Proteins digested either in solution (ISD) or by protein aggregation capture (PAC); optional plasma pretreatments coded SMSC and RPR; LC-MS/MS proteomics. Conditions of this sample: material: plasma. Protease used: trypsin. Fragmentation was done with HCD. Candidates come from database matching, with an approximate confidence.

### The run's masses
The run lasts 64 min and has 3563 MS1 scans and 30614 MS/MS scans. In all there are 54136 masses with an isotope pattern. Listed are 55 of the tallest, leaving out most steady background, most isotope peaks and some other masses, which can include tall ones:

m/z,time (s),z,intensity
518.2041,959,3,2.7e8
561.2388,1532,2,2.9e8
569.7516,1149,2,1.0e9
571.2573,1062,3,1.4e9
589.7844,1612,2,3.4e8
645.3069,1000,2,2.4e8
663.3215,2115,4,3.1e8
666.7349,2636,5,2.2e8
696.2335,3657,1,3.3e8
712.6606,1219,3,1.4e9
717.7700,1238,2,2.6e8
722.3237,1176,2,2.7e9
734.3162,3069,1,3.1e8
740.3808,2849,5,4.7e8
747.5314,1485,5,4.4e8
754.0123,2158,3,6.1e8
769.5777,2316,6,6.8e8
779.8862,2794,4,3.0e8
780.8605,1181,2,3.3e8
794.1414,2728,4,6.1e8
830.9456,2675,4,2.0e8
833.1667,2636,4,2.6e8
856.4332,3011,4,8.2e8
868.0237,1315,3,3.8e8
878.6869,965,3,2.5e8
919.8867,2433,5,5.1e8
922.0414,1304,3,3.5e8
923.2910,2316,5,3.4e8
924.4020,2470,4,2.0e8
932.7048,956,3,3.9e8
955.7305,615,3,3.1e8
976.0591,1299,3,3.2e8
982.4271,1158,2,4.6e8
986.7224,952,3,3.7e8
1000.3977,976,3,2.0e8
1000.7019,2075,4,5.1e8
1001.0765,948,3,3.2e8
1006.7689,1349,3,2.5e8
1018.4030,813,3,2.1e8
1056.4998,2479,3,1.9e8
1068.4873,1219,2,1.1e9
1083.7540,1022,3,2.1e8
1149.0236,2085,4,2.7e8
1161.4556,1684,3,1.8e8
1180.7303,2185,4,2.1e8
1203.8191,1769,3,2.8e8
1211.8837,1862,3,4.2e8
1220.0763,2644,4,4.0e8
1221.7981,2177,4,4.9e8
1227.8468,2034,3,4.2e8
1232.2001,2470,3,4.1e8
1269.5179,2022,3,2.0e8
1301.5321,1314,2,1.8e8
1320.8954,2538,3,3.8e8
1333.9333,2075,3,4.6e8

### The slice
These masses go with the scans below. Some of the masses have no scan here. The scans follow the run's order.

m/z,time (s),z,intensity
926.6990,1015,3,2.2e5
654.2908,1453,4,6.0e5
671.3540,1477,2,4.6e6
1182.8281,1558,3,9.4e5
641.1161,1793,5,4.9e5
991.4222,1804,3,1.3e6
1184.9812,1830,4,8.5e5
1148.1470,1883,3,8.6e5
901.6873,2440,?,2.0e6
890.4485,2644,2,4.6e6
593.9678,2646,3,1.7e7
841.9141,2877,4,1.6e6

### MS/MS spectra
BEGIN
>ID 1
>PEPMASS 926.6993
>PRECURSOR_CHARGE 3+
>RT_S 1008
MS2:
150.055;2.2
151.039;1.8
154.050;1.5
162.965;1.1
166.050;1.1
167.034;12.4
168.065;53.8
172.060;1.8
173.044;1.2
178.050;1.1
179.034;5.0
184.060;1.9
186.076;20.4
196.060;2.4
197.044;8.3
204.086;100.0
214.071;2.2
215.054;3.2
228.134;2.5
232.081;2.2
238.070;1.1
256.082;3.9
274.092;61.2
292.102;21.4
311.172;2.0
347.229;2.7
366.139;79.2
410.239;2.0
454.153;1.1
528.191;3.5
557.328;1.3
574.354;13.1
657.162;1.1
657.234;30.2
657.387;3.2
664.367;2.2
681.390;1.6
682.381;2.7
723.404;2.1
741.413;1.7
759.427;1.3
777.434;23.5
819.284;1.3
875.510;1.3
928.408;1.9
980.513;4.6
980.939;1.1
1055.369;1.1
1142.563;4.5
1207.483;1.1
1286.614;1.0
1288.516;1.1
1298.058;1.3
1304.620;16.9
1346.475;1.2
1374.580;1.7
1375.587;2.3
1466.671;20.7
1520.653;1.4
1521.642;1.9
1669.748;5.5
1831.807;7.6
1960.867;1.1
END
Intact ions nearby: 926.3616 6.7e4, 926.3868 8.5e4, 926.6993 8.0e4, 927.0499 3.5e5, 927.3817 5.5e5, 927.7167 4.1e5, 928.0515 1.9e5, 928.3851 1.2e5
First choice: no peptide assigned

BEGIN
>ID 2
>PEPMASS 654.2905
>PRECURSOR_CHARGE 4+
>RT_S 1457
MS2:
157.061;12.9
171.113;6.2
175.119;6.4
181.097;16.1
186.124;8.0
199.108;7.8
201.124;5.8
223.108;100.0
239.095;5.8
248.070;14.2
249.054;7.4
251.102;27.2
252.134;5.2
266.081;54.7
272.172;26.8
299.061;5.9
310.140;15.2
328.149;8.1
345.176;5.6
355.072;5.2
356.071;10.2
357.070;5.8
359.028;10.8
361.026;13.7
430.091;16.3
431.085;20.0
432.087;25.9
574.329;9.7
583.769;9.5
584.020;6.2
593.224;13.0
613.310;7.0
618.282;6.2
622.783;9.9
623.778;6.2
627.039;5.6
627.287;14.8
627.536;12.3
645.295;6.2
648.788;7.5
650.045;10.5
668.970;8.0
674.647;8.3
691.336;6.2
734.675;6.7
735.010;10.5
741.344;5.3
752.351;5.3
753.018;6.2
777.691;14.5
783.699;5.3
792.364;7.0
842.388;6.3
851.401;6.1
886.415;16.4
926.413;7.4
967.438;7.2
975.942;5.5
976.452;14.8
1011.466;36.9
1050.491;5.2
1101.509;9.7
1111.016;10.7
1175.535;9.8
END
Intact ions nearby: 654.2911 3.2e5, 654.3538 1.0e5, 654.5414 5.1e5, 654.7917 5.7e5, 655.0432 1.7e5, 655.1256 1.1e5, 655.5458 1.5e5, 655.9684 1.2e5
First choice: SYSC(+57.02)QVTH(+57.02)EGSTVEKTVAPTEC(+57.02)S [0.15]; SYSC(+57.02)QVTHEGSTVEK(+57.02)TVAPTEC(+57.02)S [0.10]; SYSC(+57.02)QVTHE(+57.02)GSTVEKTVAPTEC(+57.02)S [0.05]; SYSC(+57.02)QVTHEGSTVE(+57.02)KTVAPTEC(+57.02)S [0.05]
Interpreted peaks (first sequence):
266.08 → y2
593.22 → y5
251.10 → b2
926.41 → b16 2+
975.94 → b17 2+
1011.47 → b18 2+
674.65 → b18 3+
783.70 → b21 3+
248.07 → y2-H2O
1050.49 → y19-NH3 2+
967.44 → b17-NH3 2+
1101.51 → b20-H2O 2+
223.11 → a2
310.14 → a3
171.11 → internal-VA
181.10 → internal-PT-H2O
199.11 → internal-PT
201.12 → internal-VT
328.15 → internal-PTE
345.18 → internal-GSTV

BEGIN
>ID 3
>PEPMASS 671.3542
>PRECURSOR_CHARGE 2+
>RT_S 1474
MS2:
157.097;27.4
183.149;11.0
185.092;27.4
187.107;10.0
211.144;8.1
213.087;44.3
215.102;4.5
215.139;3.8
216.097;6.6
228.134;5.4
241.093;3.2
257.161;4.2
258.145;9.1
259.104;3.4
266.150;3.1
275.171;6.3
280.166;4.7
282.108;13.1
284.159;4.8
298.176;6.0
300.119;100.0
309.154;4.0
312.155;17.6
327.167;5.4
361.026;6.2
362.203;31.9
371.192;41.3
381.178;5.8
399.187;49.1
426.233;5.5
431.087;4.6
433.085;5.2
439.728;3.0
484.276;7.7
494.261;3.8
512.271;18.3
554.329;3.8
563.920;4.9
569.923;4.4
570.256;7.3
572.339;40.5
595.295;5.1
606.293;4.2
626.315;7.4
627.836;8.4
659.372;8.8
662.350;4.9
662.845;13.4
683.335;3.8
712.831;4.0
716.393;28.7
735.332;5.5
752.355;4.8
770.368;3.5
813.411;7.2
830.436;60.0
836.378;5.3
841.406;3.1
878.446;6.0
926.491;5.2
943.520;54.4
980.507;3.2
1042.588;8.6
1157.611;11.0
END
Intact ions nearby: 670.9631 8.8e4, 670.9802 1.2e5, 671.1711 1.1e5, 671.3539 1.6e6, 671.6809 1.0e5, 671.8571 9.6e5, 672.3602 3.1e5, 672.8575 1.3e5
First choice: SPDVINGSPISQK [0.99]
Interpreted peaks:
275.17 → y2
362.20 → y3
572.34 → y5
659.37 → y6
716.39 → y7
830.44 → y8
943.52 → y9
1042.59 → y10
1157.61 → y11
627.84 → y12 2+
185.09 → b2
300.12 → b3
399.19 → b4
512.27 → b5
626.32 → b6
683.34 → b7
770.37 → b8
980.51 → b10
257.16 → y2-H2O
258.15 → y2-NH3
554.33 → y5-H2O
813.41 → y8-NH3
926.49 → y9-NH3
282.11 → b3-H2O
381.18 → b4-H2O
494.26 → b5-H2O
752.36 → b8-H2O
157.10 → a2
371.19 → a4
484.28 → a5
662.35 → prec-H2O 2+
662.85 → prec-NH3 2+
183.15 → internal-PI-CO
187.11 → internal-DV-CO
211.14 → internal-PI
213.09 → internal-PD
215.10 → internal-DV
216.10 → internal-SQ
228.13 → internal-IN
241.09 → internal-NGS-H2O
259.10 → internal-NGS
280.17 → internal-SPI-H2O
298.18 → internal-SPI
312.16 → internal-PDV
426.23 → internal-PISQ

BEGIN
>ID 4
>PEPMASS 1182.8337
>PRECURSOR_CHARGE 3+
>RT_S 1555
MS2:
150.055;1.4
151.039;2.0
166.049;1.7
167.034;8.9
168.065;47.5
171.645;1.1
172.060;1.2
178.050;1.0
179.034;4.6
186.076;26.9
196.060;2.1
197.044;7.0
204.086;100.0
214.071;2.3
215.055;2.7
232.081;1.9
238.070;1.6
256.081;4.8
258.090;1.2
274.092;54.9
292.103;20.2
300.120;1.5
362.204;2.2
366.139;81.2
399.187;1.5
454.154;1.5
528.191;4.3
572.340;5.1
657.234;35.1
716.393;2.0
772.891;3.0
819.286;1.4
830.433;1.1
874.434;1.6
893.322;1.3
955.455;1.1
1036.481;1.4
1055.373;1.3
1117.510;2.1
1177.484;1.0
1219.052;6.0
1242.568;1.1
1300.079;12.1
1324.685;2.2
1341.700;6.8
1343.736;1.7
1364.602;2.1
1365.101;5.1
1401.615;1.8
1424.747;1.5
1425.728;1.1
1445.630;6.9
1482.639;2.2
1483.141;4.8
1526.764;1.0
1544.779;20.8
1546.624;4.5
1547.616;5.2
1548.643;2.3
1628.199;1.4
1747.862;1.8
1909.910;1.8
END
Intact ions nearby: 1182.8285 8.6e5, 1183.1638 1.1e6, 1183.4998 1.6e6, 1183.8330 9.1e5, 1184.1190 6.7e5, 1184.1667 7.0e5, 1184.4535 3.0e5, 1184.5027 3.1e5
First choice: SPDVIN(+2204.77)GSPISQK [0.90]
Interpreted peaks:
362.20 → y3
572.34 → y5
716.39 → y7
830.43 → y8
300.12 → b3
399.19 → b4
168.07 → HexNAc-2H2O
186.08 → HexNAc-H2O
204.09 → HexNAc
274.09 → NeuAc-H2O
292.10 → NeuAc
366.14 → HexHexNAc
528.19 → Hex2HexNAc
657.23 → HexHexNAcNeuAc
772.89 → Y1 2+
874.43 → Y2 2+
955.46 → Y3 2+
1036.48 → Y4 2+
1117.51 → Y5 2+
1341.70 → Y0
1544.78 → Y1
1747.86 → Y2
1909.91 → Y3

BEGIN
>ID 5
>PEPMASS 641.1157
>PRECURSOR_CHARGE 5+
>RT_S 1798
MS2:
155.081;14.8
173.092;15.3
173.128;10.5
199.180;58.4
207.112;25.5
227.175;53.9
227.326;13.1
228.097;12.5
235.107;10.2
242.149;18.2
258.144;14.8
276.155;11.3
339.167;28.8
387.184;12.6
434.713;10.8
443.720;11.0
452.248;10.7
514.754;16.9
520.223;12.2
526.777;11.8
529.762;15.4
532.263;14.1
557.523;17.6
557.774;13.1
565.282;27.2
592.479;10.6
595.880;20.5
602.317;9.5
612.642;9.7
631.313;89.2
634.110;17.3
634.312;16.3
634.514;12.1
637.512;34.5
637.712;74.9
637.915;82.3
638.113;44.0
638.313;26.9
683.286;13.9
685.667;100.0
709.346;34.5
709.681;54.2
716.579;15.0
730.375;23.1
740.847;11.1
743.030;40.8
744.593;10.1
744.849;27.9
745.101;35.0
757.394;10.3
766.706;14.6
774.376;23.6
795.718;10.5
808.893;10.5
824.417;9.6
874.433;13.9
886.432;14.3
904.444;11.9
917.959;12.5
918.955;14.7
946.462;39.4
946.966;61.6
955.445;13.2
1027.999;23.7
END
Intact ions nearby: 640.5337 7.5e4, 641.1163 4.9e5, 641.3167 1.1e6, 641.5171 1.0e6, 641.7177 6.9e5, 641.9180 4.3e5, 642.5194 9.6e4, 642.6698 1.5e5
First choice: LLLQM(+15.99)DSSATAYGSTVSKRVAWHYDEEK [0.99]
Interpreted peaks:
276.16 → y2
520.22 → y4
683.29 → y5
774.38 → y12 2+
874.43 → y14 2+
917.96 → y15 2+
946.46 → y16 2+
631.31 → y16 3+
1028.00 → y17 2+
685.67 → y17 3+
709.35 → y18 3+
743.03 → y19 3+
766.71 → y20 3+
795.72 → y21 3+
595.88 → y26 5+
227.18 → b2
730.38 → b6
904.44 → b8
258.14 → y2-H2O
387.18 → y3-H2O
886.43 → b8-H2O
199.18 → a2
637.51 → prec-H2O 5+
637.71 → prec-NH3 5+
155.08 → internal-AT-H2O
173.09 → internal-AT
207.11 → internal-AY-CO
235.11 → internal-AY
242.15 → internal-LQ
637.92 → prec-NH3 5+ iso1
638.11 → prec-NH3 5+ iso2
638.31 → prec-NH3 5+ iso3
709.68 → y18 3+ iso1
946.97 → y16 2+ iso1

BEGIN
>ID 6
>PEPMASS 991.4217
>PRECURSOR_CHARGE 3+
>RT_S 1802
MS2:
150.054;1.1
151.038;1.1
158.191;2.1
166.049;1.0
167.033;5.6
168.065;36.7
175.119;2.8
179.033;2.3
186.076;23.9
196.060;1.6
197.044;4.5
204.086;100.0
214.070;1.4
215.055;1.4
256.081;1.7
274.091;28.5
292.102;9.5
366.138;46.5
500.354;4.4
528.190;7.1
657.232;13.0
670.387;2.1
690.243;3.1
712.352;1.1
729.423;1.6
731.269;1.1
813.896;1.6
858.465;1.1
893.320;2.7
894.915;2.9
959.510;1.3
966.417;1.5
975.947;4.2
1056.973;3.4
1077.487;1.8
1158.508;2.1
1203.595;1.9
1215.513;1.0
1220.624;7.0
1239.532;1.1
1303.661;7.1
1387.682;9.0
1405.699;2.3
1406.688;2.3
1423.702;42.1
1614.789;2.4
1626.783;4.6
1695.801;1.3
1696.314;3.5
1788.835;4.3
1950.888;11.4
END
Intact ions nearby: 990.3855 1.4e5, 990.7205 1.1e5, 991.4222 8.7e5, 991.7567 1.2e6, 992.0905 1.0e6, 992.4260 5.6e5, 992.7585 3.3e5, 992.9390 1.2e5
First choice: N(+1751.62)FTENDLLVR [0.90]
Interpreted peaks:
175.12 → y1
500.35 → y4
729.42 → y6
858.47 → y7
959.51 → y8
168.07 → HexNAc-2H2O
186.08 → HexNAc-H2O
204.09 → HexNAc
274.09 → NeuAc-H2O
292.10 → NeuAc
366.14 → HexHexNAc
528.19 → Hex2HexNAc
657.23 → HexHexNAcNeuAc
712.35 → Y1 2+
813.90 → Y2 2+
894.92 → Y3 2+
975.95 → Y4 2+
1056.97 → Y5 2+
1220.62 → Y0
1423.70 → Y1
1626.78 → Y2
1788.84 → Y3
1950.89 → Y4

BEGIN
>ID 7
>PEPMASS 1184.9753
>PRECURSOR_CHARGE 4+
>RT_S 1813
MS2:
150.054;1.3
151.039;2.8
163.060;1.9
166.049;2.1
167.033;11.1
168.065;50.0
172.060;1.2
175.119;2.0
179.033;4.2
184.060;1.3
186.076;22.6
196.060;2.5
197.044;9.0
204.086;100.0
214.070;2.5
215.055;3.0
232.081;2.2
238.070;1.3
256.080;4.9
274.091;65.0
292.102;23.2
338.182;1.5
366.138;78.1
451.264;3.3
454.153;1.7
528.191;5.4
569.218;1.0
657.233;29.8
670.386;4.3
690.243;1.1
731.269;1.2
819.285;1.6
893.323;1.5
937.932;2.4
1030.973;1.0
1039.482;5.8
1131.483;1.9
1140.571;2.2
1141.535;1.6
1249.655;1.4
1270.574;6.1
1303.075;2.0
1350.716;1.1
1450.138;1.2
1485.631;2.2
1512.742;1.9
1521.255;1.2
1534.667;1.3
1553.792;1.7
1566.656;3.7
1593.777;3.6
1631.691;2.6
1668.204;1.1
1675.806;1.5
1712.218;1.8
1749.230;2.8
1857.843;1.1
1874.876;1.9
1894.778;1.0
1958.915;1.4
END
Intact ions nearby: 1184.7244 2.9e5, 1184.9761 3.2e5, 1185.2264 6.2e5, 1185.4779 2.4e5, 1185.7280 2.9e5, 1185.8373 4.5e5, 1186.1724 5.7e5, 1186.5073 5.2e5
First choice: YNSQN(+2861.00)QSNNQFVLYR at M+1 [0.90]
Interpreted peaks:
175.12 → y1
338.18 → y2
451.26 → y3
1140.57 → y9
168.07 → HexNAc-2H2O
186.08 → HexNAc-H2O
204.09 → HexNAc
274.09 → NeuAc-H2O
292.10 → NeuAc
366.14 → HexHexNAc
528.19 → Hex2HexNAc
657.23 → HexHexNAcNeuAc
937.93 → Y0 2+
1039.48 → Y1 2+
1303.08 → Y4 2+
1874.88 → Y0

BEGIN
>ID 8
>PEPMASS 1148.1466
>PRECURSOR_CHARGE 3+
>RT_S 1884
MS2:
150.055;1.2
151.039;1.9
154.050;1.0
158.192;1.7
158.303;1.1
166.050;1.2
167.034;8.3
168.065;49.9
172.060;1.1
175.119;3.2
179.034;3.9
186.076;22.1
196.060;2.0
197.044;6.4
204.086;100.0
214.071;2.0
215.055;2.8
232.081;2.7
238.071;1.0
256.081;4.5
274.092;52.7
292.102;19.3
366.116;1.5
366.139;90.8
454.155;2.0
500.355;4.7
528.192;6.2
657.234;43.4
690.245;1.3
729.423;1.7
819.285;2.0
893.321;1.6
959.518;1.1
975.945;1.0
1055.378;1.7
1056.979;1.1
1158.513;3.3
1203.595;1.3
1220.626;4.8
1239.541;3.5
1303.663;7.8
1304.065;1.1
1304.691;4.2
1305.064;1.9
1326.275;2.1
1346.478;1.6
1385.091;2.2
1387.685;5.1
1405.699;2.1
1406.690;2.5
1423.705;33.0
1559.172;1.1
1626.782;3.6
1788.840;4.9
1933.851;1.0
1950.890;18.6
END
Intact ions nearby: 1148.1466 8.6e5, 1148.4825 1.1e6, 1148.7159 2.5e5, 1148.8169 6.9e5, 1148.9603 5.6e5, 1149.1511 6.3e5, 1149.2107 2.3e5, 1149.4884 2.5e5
First choice: NFTENDLLVR, glycosylated (about 2222 Da of glycan, composition uncertain) [0.90]
Interpreted peaks:
175.12 → y1
500.36 → y4
729.42 → y6
959.52 → y8
168.07 → HexNAc-2H2O
186.08 → HexNAc-H2O
204.09 → HexNAc
274.09 → NeuAc-H2O
292.10 → NeuAc
366.14 → HexHexNAc
528.19 → Hex2HexNAc
657.23 → HexHexNAcNeuAc
975.95 → Y4 2+
1056.98 → Y5 2+
1220.63 → Y0
1423.71 → Y1
1626.78 → Y2
1788.84 → Y3
1950.89 → Y4

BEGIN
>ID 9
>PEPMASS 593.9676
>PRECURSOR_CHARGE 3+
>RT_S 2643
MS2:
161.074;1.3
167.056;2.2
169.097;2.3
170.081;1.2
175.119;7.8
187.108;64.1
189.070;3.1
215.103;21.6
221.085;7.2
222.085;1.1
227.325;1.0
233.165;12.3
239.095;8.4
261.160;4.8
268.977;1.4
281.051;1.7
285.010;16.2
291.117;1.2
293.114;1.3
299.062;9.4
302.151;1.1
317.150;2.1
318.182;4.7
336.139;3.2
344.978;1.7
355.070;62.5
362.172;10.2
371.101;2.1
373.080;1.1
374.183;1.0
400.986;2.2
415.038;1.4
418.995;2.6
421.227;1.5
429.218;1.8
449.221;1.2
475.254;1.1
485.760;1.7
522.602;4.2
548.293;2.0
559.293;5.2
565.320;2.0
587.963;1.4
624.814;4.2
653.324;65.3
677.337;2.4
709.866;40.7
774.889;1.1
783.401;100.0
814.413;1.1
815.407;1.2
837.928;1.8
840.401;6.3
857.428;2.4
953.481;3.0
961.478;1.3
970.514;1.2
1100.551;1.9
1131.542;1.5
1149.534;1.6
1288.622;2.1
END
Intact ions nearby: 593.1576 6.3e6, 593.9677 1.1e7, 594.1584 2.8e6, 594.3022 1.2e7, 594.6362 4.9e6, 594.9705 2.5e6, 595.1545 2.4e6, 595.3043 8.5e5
First choice: DVFLGMFLYEYARR [0.99]
Interpreted peaks:
175.12 → y1
565.32 → y4
857.43 → y6
429.22 → y6 2+
970.51 → y7
485.76 → y7 2+
559.29 → y8 2+
624.81 → y9 2+
653.32 → y10 2+
709.87 → y11 2+
783.40 → y12 2+
522.60 → y12 3+
215.10 → b2
362.17 → b3
475.25 → b4
548.29 → y4-NH3
677.34 → y5-NH3
840.40 → y6-NH3
953.48 → y7-NH3
1100.55 → y8-NH3
1288.62 → y10-NH3
774.89 → y12-NH3 2+
187.11 → a2
587.96 → prec-H2O 3+
161.07 → internal-GM-CO
189.07 → internal-GM
233.17 → internal-FL-CO
261.16 → internal-FL
293.11 → internal-YE
302.15 → internal-LGM
318.18 → internal-FLG
336.14 → internal-GMF
449.22 → internal-FLGM

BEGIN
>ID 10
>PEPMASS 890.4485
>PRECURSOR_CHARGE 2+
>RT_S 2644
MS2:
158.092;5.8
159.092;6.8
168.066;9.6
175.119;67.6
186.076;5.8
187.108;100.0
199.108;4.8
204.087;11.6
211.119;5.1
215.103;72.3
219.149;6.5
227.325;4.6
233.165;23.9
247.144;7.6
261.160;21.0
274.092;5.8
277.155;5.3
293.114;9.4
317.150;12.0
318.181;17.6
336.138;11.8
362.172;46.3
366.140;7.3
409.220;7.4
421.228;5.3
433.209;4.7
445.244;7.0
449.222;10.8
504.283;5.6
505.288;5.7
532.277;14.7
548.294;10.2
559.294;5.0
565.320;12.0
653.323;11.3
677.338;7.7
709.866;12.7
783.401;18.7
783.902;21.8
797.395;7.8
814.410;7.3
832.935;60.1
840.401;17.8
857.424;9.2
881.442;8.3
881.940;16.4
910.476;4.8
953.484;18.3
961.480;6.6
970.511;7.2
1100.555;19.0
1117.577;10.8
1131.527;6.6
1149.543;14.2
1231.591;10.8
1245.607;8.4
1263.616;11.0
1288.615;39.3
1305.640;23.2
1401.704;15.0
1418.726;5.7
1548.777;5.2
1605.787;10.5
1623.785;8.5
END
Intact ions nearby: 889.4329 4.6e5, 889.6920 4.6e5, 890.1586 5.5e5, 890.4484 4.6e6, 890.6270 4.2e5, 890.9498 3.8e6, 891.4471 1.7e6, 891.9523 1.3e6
The same neutral mass as scan 9, in a different charge state and at about the same time. Recurring here: that scan's y1, y4, y6, y7, y8 2+, y10 2+, y11 2+ and y12 2+.
First choice: DVFLGMFLYEYARR [0.99]
Interpreted peaks:
175.12 → y1
565.32 → y4
857.42 → y6
970.51 → y7
1117.58 → y8
559.29 → y8 2+
1305.64 → y10
653.32 → y10 2+
1418.73 → y11
709.87 → y11 2+
783.40 → y12 2+
832.94 → y13 2+
215.10 → b2
362.17 → b3
532.28 → b5
1605.79 → b13
158.09 → y1-NH3
548.29 → y4-NH3
677.34 → y5-NH3
840.40 → y6-NH3
953.48 → y7-NH3
1100.56 → y8-NH3
1231.59 → y9-NH3
1288.62 → y10-NH3
1401.70 → y11-NH3
1548.78 → y12-NH3
187.11 → a2
504.28 → a5
881.44 → prec-H2O 2+
881.94 → prec-NH3 2+
219.15 → internal-VF-CO
233.17 → internal-FL-CO
247.14 → internal-VF
261.16 → internal-FL
277.16 → internal-LY
293.11 → internal-YE
318.18 → internal-FLG
336.14 → internal-GMF
449.22 → internal-FLGM
783.90 → y12 2+ iso1

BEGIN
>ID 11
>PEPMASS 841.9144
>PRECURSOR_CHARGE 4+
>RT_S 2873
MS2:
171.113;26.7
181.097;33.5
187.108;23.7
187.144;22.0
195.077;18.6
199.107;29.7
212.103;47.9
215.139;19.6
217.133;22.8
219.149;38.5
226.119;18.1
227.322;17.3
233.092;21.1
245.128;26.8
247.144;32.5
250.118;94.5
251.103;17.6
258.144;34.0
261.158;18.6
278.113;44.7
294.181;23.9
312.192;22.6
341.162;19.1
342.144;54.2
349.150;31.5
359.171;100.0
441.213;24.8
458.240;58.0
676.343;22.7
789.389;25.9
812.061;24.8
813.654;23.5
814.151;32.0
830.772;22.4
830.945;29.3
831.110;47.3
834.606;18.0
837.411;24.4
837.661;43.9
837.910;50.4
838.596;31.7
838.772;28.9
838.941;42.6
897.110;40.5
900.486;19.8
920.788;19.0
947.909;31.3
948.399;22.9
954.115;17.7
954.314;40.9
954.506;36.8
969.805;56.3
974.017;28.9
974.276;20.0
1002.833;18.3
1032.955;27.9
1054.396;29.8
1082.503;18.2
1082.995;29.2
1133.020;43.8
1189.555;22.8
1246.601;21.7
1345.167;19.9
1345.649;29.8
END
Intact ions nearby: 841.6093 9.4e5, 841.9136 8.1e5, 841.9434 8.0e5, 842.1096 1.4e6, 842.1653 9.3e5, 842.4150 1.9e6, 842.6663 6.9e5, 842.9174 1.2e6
First choice: NPFVFAPTLLTVAVHFEEVAKSC(+57.02)C(+57.02)EEQNK [0.90]
Interpreted peaks:
261.16 → y2
1054.40 → y8
947.91 → y15 2+
1032.96 → y17 2+
1082.50 → y18 2+
1133.02 → y19 2+
1189.56 → y20 2+
1345.17 → y23 2+
897.11 → y23 3+
920.79 → y24 3+
969.81 → y25 3+
1002.83 → y26 3+
212.10 → b2
359.17 → b3
458.24 → b4
676.34 → b6
195.08 → b2-NH3
341.16 → b3-H2O
342.14 → b3-NH3
441.21 → b4-NH3
837.41 → prec-H2O 4+
837.66 → prec-NH3 4+
294.18 → internal-PTL-H2O
312.19 → internal-PTL
837.91 → prec-NH3 4+ iso1
1083.00 → y18 2+ iso1

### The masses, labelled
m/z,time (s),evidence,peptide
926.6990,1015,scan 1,unassigned
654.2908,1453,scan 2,SYSC(+57.02)QVTH(+57.02)EGSTVEKTVAPTEC(+57.02)S (only a guess)
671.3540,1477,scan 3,SPDVINGSPISQK
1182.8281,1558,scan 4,SPDVIN(+2204.77)GSPISQK
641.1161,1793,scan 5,LLLQM(+15.99)DSSATAYGSTVSKRVAWHYDEEK
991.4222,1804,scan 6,N(+1751.62)FTENDLLVR
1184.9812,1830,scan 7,YNSQN(+2861.00)QSNNQFVLYR at M+1
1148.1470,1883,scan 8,"NFTENDLLVR with an N-glycan of about 2222 Da, composition not settled"
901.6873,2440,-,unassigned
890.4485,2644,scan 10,DVFLGMFLYEYARR
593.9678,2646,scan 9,DVFLGMFLYEYARR
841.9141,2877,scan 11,NPFVFAPTLLTVAVHFEEVAKSC(+57.02)C(+57.02)EEQNK